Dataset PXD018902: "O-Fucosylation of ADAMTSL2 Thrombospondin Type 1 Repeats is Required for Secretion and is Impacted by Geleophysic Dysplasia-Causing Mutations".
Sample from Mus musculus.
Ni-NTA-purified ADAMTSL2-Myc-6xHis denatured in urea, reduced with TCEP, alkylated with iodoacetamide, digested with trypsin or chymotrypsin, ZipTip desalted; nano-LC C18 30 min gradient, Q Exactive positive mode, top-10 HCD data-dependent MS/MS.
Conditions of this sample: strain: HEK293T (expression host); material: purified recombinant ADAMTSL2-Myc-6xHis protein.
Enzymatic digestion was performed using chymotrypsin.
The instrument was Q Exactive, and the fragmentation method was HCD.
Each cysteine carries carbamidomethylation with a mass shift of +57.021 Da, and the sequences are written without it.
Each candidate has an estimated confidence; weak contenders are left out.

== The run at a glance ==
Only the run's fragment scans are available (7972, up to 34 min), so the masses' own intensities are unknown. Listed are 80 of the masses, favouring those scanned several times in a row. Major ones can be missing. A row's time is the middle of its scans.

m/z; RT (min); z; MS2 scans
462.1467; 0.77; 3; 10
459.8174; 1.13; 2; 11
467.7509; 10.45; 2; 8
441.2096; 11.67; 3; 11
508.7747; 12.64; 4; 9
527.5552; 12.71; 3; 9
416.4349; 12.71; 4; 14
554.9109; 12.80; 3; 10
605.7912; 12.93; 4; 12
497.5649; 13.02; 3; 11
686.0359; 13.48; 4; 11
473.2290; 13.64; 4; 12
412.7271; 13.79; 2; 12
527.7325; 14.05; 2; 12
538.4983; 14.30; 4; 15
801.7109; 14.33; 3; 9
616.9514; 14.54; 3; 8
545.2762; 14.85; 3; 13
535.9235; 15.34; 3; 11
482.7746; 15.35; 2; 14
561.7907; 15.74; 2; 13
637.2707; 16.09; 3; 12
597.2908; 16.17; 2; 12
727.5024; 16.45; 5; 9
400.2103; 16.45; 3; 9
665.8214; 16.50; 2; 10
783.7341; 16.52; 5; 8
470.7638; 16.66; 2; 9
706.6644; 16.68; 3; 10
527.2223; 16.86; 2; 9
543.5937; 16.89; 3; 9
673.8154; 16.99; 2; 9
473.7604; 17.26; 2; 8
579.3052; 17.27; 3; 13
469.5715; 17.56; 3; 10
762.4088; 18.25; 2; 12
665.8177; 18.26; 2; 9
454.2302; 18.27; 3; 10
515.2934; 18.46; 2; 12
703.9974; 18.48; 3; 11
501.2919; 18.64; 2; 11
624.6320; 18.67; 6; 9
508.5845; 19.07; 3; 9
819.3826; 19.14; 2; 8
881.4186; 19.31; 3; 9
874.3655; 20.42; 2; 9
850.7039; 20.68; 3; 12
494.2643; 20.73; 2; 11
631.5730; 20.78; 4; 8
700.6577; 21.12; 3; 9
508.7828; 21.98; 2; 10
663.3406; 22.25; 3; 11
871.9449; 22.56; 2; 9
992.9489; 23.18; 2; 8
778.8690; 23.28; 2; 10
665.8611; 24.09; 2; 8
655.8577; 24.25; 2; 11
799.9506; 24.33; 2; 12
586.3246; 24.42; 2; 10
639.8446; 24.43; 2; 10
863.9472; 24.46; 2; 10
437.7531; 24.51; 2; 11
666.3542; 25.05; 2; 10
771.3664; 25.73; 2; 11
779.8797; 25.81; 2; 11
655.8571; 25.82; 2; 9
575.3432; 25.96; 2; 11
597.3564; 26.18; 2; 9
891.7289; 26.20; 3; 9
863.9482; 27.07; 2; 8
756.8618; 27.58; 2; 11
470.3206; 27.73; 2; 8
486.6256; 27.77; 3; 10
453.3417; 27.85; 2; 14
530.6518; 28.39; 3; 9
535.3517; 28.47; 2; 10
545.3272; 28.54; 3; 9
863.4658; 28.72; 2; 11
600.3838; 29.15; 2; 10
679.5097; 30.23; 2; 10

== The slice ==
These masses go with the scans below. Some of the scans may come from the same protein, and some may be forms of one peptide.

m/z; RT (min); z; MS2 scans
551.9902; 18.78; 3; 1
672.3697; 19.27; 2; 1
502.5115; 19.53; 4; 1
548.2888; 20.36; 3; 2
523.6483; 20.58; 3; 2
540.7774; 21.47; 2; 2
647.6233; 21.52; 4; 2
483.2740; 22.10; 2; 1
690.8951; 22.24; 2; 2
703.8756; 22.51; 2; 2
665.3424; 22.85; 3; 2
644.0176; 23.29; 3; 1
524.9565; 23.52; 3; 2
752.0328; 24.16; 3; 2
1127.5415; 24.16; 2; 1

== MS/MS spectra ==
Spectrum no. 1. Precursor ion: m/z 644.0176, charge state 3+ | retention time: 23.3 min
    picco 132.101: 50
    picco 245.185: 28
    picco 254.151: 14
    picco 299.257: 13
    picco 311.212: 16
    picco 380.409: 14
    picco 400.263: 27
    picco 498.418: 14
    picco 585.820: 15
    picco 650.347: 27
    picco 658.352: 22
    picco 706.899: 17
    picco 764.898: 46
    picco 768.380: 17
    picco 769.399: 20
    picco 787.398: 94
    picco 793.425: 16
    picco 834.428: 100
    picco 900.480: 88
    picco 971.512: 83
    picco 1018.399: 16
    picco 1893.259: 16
Fragment ions: [(132.101, "y1"), (245.185, "y2"), (658.352, "b6"), (787.398, "b7"), (900.480, "b8"), (971.512, "b9"), (585.820, "b11²⁺"), (650.347, "b12²⁺"), (706.899, "b13²⁺"), (769.399, "b7-H2O"), (834.428, "b16-H2O²⁺")]
Putative peptide: ESRTLAEIAKAELDGTIL
How sure: almost certain
Protein: Paraspeckle component 1 (Pspc1, Q8R326)

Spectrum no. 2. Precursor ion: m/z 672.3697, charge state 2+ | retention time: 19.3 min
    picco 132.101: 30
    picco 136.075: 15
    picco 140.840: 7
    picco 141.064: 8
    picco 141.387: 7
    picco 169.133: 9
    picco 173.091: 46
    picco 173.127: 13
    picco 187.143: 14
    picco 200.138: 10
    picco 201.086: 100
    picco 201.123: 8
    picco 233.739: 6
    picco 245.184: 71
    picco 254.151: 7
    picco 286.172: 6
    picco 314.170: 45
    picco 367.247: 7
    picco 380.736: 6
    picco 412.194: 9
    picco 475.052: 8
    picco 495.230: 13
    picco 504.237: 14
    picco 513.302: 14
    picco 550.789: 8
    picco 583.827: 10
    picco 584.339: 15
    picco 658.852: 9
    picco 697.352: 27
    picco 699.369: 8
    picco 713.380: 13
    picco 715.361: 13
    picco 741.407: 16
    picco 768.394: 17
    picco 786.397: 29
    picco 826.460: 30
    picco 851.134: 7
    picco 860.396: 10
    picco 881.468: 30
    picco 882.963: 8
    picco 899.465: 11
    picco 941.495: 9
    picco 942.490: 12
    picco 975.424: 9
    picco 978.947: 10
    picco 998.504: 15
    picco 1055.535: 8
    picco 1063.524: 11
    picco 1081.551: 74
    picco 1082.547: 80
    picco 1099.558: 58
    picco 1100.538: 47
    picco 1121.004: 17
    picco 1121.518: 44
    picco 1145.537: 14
Relative to scan 1, this peptide measures about 586.31 Da lighter. Recurring here: scan 1's y1 and y2. Moved by the same mass: scan 1's b7 to 201.086 (b2 here), b8 to 314.170 (b3 here).
Fragment ions: [(132.101, "y1"), (245.184, "y2"), (201.086, "b2"), (314.170, "b3"), (513.302, "b5"), (584.339, "b6"), (713.380, "b7"), (826.460, "b8"), (941.495, "b9"), (998.504, "b10"), (1099.558, "b11"), (1081.551, "b11-H2O"), (1082.547, "b11-NH3"), (173.091, "a2"), (286.172, "a3"), (200.138, "AK internal")]
Putative peptide: AEIAKAELDGTIL
How sure: almost certain
Protein: Paraspeckle component 1 (Pspc1, Q8R326)

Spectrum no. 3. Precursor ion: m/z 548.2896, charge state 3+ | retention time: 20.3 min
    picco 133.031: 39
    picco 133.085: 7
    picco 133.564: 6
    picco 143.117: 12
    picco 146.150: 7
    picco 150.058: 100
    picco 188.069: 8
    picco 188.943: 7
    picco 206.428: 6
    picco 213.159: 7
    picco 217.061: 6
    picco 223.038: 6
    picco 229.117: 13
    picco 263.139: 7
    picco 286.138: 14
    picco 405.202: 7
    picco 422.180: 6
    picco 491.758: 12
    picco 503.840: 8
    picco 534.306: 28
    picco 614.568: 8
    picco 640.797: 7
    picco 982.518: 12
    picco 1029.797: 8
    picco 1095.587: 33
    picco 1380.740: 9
Fragment ions: [(150.058, "y1"), (263.139, "y2"), (982.518, "b9"), (491.758, "b9²⁺"), (1095.587, "b10"), (1380.740, "b13"), (213.159, "VI internal"), (229.117, "VE internal"), (286.138, "VEG internal")]
Putative peptide: AKVIHDNFGIVEGLM
How sure: highly likely

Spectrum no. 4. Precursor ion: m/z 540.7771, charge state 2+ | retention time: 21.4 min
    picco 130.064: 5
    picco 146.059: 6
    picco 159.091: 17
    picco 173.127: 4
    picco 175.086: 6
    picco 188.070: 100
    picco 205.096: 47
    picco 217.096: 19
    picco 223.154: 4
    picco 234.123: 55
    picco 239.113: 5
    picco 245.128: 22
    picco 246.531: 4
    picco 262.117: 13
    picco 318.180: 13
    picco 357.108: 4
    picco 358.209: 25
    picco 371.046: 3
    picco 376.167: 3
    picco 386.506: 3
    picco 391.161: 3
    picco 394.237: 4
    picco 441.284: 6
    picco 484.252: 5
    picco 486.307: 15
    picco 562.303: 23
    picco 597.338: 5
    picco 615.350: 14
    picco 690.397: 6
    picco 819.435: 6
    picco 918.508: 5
Fragment ions: [(205.096, "y1"), (318.180, "y2"), (562.303, "y4"), (690.397, "y5"), (819.435, "y6"), (262.117, "b2"), (391.161, "b3"), (234.123, "a2"), (245.128, "PF internal"), (358.209, "PFL internal"), (486.307, "KPFL internal"), (159.091, "W immonium")]
Putative peptide: NFEKPFLW
How sure: almost certain
Protein: GTP-binding nuclear protein Ran (Ran, P62827)

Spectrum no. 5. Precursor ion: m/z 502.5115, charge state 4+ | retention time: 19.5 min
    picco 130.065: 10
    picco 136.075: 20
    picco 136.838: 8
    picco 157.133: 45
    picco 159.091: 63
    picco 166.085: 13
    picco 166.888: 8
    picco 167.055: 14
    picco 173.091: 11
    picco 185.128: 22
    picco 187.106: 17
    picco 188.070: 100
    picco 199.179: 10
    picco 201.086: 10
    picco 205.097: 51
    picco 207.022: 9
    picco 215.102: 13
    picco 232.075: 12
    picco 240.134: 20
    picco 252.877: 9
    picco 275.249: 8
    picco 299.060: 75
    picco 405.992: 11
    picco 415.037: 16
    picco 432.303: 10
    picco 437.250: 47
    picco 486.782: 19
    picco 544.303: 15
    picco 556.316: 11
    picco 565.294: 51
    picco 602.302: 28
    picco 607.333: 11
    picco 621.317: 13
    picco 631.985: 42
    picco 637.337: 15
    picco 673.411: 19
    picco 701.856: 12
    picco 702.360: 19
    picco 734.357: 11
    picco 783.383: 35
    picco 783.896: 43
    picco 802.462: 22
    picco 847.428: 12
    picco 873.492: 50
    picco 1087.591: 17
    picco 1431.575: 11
Fragment ions: [(205.097, "y1"), (673.411, "y5"), (802.462, "y6"), (873.492, "y7"), (437.250, "y7²⁺"), (486.782, "y8²⁺"), (1087.591, "y9"), (544.303, "y9²⁺"), (637.337, "y10²⁺"), (701.856, "y11²⁺"), (783.383, "y12²⁺"), (847.428, "y13²⁺"), (565.294, "y13³⁺"), (631.985, "y15³⁺"), (185.128, "b2"), (157.133, "a2"), (173.091, "AE-CO internal"), (187.106, "DV-CO internal"), (201.086, "AE internal"), (215.102, "DV internal"), (136.075, "Y immonium"), (159.091, "W immonium"), (702.360, "y11²⁺ iso1")]
Putative peptide: LAEKYEWDVAEARKIW
How sure: almost certain
Protein: Elongation factor 2 (Eef2, P58252)

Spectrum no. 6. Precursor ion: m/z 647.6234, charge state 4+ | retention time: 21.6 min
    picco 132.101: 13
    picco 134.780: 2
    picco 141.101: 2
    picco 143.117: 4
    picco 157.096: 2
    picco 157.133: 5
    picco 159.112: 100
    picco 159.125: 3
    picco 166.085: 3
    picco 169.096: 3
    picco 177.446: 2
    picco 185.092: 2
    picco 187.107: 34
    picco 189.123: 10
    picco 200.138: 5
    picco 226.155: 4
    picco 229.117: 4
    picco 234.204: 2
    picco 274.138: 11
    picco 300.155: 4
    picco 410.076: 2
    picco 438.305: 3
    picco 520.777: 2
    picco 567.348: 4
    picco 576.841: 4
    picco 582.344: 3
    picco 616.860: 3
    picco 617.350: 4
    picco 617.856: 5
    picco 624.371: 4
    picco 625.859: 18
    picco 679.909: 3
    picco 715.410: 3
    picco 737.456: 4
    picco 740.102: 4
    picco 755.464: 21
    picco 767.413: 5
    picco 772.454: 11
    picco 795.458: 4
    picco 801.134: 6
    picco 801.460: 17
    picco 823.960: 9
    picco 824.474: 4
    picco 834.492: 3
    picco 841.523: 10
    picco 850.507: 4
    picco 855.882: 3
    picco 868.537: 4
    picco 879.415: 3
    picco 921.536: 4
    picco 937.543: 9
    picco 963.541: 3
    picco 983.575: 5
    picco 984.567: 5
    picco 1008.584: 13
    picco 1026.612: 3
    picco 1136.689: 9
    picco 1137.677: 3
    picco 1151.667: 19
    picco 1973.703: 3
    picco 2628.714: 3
Fragment ions: [(132.101, "y1"), (189.123, "y2"), (755.464, "y7"), (868.537, "y8"), (983.575, "y9"), (1151.667, "y11"), (801.134, "y23³⁺"), (187.107, "b2"), (274.138, "b3"), (300.155, "y3-H2O"), (737.456, "y7-H2O"), (169.096, "b2-H2O"), (159.112, "a2"), (157.096, "SP-CO internal"), (185.092, "SP internal"), (200.138, "AK internal"), (226.155, "PK internal"), (229.117, "VE internal"), (438.305, "PKLV internal"), (567.348, "PKLVE internal"), (624.371, "PKLVEG internal")]
Putative peptide: SVSPVVRVAVEAKNPADLPKLVEGL
How sure: highly likely
Protein: Elongation factor 2 (Eef2, P58252)

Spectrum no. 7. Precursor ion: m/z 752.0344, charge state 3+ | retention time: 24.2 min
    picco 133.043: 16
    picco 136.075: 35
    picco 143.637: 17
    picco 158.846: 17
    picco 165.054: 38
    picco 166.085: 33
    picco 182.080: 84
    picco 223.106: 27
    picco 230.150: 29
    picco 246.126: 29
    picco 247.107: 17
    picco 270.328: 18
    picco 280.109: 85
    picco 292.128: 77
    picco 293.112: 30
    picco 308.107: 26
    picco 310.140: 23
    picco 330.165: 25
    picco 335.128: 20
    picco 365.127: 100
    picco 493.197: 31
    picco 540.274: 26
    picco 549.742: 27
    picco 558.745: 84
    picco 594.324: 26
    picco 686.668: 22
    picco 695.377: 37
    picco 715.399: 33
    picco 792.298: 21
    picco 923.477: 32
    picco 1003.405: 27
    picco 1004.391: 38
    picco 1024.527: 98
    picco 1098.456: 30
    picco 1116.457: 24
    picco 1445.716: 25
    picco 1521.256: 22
Fragment ions: [(182.080, "y1"), (310.140, "y2"), (594.324, "y5"), (695.377, "y6"), (923.477, "y8"), (1024.527, "y9"), (308.107, "b2"), (365.127, "b3"), (792.298, "b8"), (1003.405, "b10"), (1116.457, "b11"), (292.128, "y2-H2O"), (293.112, "y2-NH3"), (1098.456, "b11-H2O"), (133.043, "a1"), (280.109, "a2"), (230.150, "TK internal"), (330.165, "LTD internal"), (136.075, "Y immonium")]
Putative peptide: CFGPDGTGPNILTDITKGVQY via the M+1 peak
How sure: almost certain
Protein: Elongation factor 2 (Eef2, P58252)

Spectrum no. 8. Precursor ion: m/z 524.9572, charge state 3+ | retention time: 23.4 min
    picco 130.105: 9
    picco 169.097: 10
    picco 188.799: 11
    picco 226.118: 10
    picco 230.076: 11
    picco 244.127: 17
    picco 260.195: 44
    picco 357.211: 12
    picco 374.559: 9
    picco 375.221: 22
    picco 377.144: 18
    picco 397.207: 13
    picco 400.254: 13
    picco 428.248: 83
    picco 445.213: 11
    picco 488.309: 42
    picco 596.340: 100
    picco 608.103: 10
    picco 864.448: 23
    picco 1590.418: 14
Fragment ions: [(260.195, "y2"), (375.221, "y3"), (488.309, "y4"), (864.448, "y7"), (428.248, "b4"), (596.340, "b6"), (357.211, "y3-H2O"), (400.254, "a4"), (169.097, "PA internal"), (230.076, "DN internal"), (244.127, "DK internal"), (377.144, "DNF internal"), (397.207, "EGIP internal")]
Putative peptide: KEGIPALDNFLDKL
How sure: highly likely
Protein: Elongation factor 2 (Eef2, P58252)

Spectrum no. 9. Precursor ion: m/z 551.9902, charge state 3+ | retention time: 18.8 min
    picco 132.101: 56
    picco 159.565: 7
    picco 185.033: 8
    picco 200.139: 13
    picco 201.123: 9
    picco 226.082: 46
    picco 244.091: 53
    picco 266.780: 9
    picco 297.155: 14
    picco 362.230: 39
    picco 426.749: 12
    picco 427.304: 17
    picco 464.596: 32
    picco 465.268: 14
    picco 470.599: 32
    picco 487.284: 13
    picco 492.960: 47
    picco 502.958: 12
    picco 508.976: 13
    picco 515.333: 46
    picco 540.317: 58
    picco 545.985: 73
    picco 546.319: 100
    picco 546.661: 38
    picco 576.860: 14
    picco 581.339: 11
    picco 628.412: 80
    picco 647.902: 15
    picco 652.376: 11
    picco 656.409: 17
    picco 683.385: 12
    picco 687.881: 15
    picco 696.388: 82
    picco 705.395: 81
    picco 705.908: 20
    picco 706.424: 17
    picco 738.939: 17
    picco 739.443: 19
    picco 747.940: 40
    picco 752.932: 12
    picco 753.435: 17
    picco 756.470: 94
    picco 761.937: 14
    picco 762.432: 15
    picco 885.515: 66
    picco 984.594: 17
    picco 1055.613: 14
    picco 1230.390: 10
Fragment ions: [(132.101, "y1"), (515.333, "y4"), (628.412, "y5"), (756.470, "y6"), (885.515, "y7"), (984.594, "y8"), (1055.613, "y9"), (656.409, "y11²⁺"), (508.976, "y13³⁺"), (244.091, "b2"), (705.395, "b12²⁺"), (761.937, "b13²⁺"), (739.443, "y6-NH3"), (647.902, "y11-NH3²⁺"), (226.082, "b2-H2O"), (581.339, "b5-H2O"), (652.376, "b6-H2O"), (696.388, "b12-H2O²⁺"), (752.932, "b13-H2O²⁺"), (753.435, "b13-NH3²⁺"), (545.985, "p-H2O³⁺"), (546.319, "p-NH3³⁺"), (200.139, "KA internal"), (427.304, "VKKA internal"), (762.432, "b13²⁺ iso1")]
Putative peptide: ENVKKAVEQIRNIL
How sure: almost certain
Protein: Splicing factor 1 (Sf1, Q64213)

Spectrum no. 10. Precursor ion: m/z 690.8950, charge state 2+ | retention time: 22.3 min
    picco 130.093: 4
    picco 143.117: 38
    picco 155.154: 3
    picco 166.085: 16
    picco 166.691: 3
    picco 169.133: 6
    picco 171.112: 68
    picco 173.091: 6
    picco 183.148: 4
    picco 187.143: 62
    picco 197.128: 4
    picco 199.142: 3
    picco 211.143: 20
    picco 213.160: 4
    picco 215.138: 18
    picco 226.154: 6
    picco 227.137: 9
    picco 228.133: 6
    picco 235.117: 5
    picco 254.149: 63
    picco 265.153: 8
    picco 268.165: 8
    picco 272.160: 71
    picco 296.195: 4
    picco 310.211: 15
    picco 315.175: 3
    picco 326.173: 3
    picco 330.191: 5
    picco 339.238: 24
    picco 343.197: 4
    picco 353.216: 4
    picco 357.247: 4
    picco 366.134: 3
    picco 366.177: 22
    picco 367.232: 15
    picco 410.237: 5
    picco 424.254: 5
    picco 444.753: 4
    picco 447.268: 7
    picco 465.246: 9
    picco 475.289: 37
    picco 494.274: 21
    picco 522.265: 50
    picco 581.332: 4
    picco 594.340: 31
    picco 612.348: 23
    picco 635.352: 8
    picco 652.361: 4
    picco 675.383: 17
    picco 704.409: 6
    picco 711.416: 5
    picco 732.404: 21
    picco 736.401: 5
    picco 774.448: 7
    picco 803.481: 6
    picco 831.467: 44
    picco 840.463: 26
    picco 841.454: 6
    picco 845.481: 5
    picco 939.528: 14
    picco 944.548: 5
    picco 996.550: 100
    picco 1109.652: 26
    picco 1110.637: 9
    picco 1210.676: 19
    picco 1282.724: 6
Fragment ions: [(166.085, "y1"), (265.153, "y2"), (475.289, "y4"), (612.348, "y5"), (711.416, "y6"), (840.463, "y7"), (939.528, "y8"), (996.550, "y9"), (1210.676, "y11"), (171.112, "b2"), (272.160, "b3"), (254.149, "b3-H2O"), (367.232, "b4-H2O"), (424.254, "b5-H2O"), (652.361, "b7-H2O"), (444.753, "b9-H2O²⁺"), (143.117, "a2"), (173.091, "AT internal"), (183.148, "PL-CO internal"), (187.143, "TL-CO internal"), (197.128, "TL-H2O internal"), (211.143, "PL internal"), (213.160, "LV internal"), (215.138, "TL internal"), (235.117, "HP internal"), (310.211, "PLV internal"), (343.197, "ATLG internal"), (366.177, "EVH internal"), (447.268, "VHPL internal"), (465.246, "VEVH internal")]
Putative peptide: VATLGVEVHPLVF
How sure: almost certain
Protein: GTP-binding nuclear protein Ran (Ran, P62827)

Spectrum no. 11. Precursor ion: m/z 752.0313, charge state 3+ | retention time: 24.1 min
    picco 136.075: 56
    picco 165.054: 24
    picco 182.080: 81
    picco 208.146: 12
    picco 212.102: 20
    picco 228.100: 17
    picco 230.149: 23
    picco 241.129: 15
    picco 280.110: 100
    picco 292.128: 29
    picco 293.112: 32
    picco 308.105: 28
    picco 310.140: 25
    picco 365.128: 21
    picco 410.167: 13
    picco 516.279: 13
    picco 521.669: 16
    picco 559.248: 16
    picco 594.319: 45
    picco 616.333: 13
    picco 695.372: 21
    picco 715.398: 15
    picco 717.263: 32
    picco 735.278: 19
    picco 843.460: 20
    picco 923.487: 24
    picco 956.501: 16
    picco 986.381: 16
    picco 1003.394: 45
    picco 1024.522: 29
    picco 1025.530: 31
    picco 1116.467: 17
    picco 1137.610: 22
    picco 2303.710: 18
Fragment ions: [(182.080, "y1"), (310.140, "y2"), (594.319, "y5"), (695.372, "y6"), (923.487, "y8"), (1024.522, "y9"), (1137.610, "y10"), (308.105, "b2"), (365.128, "b3"), (735.278, "b7"), (1003.394, "b10"), (1116.467, "b11"), (292.128, "y2-H2O"), (293.112, "y2-NH3"), (717.263, "b7-H2O"), (986.381, "b10-NH3"), (280.110, "a2"), (212.102, "PN internal"), (230.149, "TK internal"), (136.075, "Y immonium"), (1025.530, "y9 iso1")]
Putative peptide: CFGPDGTGPNILTDITKGVQY via the M+1 peak
How sure: almost certain
Protein: Elongation factor 2 (Eef2, P58252)

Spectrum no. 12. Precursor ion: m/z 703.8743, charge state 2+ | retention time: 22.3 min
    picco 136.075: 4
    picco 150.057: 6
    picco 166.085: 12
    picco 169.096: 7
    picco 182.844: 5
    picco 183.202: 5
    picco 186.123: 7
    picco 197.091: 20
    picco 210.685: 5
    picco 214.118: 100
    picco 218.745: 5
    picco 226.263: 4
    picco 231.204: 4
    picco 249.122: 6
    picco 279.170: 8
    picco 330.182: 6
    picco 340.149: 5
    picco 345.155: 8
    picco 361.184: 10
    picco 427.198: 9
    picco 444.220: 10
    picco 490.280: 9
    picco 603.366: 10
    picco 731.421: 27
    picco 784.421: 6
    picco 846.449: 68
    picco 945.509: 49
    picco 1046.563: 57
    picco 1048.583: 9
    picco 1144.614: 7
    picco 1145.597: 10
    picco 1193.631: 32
Fragment ions: [(150.057, "y1"), (490.280, "y4"), (603.366, "y5"), (731.421, "y6"), (846.449, "y7"), (945.509, "y8"), (1046.563, "y9"), (1193.631, "y10"), (214.118, "b2"), (361.184, "b3"), (1144.614, "b10"), (197.091, "b2-NH3"), (444.220, "b4-H2O"), (186.123, "a2"), (249.122, "FT internal")]
Putative peptide: VNFTVDQIRAIM
How sure: almost certain
Protein: Elongation factor 2 (Eef2, P58252)

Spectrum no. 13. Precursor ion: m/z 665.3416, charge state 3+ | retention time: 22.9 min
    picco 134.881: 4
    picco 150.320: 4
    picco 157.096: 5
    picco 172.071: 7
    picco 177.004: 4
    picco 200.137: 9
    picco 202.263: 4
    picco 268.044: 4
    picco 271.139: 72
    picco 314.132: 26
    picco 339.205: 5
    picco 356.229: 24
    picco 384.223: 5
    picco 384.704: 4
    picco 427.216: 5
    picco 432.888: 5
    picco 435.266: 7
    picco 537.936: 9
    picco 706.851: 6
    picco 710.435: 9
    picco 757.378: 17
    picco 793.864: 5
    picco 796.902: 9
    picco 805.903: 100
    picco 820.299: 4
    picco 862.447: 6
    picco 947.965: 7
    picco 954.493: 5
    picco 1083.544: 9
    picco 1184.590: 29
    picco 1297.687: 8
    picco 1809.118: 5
Fragment ions: [(435.266, "y3"), (710.435, "y5"), (954.493, "y7"), (1083.544, "y8"), (1184.590, "y9"), (1297.687, "y10"), (706.851, "y11²⁺"), (757.378, "y12²⁺"), (805.903, "y13²⁺"), (862.447, "y14²⁺"), (947.965, "y16²⁺"), (157.096, "b2"), (271.139, "b3"), (384.223, "b4"), (796.902, "y13-H2O²⁺"), (356.229, "a4"), (172.071, "GN internal"), (314.132, "PTD internal"), (427.216, "LPTD internal")]
Putative peptide: VGNLPTDITEEDFKRLF
How sure: almost certain
Protein: Paraspeckle component 1 (Pspc1, Q8R326)

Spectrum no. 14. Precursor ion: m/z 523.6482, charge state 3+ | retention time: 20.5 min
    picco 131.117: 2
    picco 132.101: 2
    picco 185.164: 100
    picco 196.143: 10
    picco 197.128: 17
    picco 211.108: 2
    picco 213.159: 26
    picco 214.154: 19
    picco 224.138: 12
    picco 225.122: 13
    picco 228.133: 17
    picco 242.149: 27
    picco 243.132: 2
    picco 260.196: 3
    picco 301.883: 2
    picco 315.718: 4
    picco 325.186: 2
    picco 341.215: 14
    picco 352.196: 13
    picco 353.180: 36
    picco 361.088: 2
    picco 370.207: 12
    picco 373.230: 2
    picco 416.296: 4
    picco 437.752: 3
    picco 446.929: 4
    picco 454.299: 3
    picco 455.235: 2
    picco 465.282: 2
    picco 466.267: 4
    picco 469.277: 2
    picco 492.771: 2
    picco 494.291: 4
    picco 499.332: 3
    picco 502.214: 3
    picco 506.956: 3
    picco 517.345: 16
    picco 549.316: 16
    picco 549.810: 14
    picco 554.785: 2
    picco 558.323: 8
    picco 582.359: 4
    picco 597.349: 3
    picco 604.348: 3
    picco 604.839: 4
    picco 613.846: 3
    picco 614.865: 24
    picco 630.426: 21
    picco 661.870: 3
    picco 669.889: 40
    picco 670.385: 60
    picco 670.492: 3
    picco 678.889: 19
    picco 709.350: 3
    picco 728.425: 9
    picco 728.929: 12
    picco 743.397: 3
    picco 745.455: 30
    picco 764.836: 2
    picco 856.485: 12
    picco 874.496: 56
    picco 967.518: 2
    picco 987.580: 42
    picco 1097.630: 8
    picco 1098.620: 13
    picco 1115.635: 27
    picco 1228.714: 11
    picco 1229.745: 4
Fragment ions: [(132.101, "y1"), (260.196, "y2"), (416.296, "y3"), (517.345, "y4"), (630.426, "y5"), (315.718, "y5²⁺"), (745.455, "y6"), (373.230, "y6²⁺"), (874.496, "y7"), (437.752, "y7²⁺"), (987.580, "y8"), (494.291, "y8²⁺"), (1115.635, "y9"), (558.323, "y9²⁺"), (1228.714, "y10"), (614.865, "y10²⁺"), (678.889, "y11²⁺"), (728.425, "y12²⁺"), (213.159, "b2"), (341.215, "b3"), (454.299, "b4"), (582.359, "b5"), (499.332, "y4-H2O"), (856.485, "y7-H2O"), (1097.630, "y9-H2O"), (1098.620, "y9-NH3"), (549.316, "y9-H2O²⁺"), (549.810, "y9-NH3²⁺"), (669.889, "y11-H2O²⁺"), (670.385, "y11-NH3²⁺"), (185.164, "a2"), (214.154, "QL-CO internal"), (225.122, "IE-H2O internal"), (228.133, "VQ internal"), (242.149, "QL internal"), (243.132, "IE internal"), (370.207, "QLQ internal"), (469.277, "VQLQ internal"), (728.929, "y12²⁺ iso1")]
Putative peptide: IVQLQIEDLTRKL
How sure: almost certain
Protein: Splicing factor 1 (Sf1, Q64213)

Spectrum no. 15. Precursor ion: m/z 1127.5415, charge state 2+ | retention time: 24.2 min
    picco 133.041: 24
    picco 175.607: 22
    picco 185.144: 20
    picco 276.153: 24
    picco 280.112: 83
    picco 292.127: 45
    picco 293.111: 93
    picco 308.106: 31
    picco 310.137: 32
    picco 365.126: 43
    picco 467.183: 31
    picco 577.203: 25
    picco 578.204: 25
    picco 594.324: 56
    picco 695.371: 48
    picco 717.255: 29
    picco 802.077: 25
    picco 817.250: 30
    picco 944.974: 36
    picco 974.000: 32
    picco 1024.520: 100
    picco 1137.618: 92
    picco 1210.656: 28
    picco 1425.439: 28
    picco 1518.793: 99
Fragment ions: [(310.137, "y2"), (594.324, "y5"), (695.371, "y6"), (1024.520, "y9"), (1137.618, "y10"), (1518.793, "y14"), (944.974, "y18²⁺"), (308.106, "b2"), (365.126, "b3"), (577.203, "b5"), (292.127, "y2-H2O"), (293.111, "y2-NH3"), (717.255, "b7-H2O"), (133.041, "a1"), (280.112, "a2"), (578.204, "b5 iso1")]
Putative peptide: CFGPDGTGPNILTDITKGVQY via the M+1 peak
How sure: highly likely
Protein: Elongation factor 2 (Eef2, P58252)

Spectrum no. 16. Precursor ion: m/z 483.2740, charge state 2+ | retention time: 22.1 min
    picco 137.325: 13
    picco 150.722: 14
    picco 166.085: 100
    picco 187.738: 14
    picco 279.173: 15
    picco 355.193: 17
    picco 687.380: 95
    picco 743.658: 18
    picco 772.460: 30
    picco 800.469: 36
Fragment ions: [(166.085, "y1"), (279.173, "y2"), (687.380, "b6"), (800.469, "b7")]
Putative peptide: REKSSVLF
How sure: about even
Protein: DnaJ homolog subfamily C member 10 (Dnajc10, Q9DC23), if the peptide is right

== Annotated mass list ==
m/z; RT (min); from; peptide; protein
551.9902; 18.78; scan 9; ENVKKAVEQIRNIL; Sf1
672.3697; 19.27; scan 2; AEIAKAELDGTIL; Pspc1
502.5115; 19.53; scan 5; LAEKYEWDVAEARKIW; Eef2
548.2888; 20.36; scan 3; AKVIHDNFGIVEGLM; -
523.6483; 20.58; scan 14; IVQLQIEDLTRKL; Sf1
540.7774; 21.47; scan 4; NFEKPFLW; Ran
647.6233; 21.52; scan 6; SVSPVVRVAVEAKNPADLPKLVEGL; Eef2
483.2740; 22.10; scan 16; REKSSVLF (uncertain); Dnajc10, if the peptide is right
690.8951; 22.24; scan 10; VATLGVEVHPLVF; Ran
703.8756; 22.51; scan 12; VNFTVDQIRAIM; Eef2
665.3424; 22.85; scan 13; VGNLPTDITEEDFKRLF; Pspc1
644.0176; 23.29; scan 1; ESRTLAEIAKAELDGTIL; Pspc1
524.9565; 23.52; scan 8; KEGIPALDNFLDKL; Eef2
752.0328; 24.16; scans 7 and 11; CFGPDGTGPNILTDITKGVQY via the M+1 peak; Eef2
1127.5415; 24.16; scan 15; CFGPDGTGPNILTDITKGVQY via the M+1 peak; Eef2

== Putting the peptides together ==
- Scans 1, 2 and 13: 3 peptides of Paraspeckle component 1 (Pspc1, Q8R326). These scans cover residues 85-101 and 124-141 of its 523 residues.
- Scans 4 and 10: 2 peptides of GTP-binding nuclear protein Ran (Ran, P62827). These scans cover residues 40-52 and 156-163 of its 216 residues.
- Scans 5, 6, 7, 8, 11, 12 and 15: 5 peptides of Elongation factor 2 (Eef2, P58252). These scans cover residues 2-13, 500-524, 635-671 and 845-858 of its 858 residues.
- Scans 9 and 14: 2 peptides of Splicing factor 1 (Sf1, Q64213). These scans cover residues 53-65 and 213-226 of its 653 residues.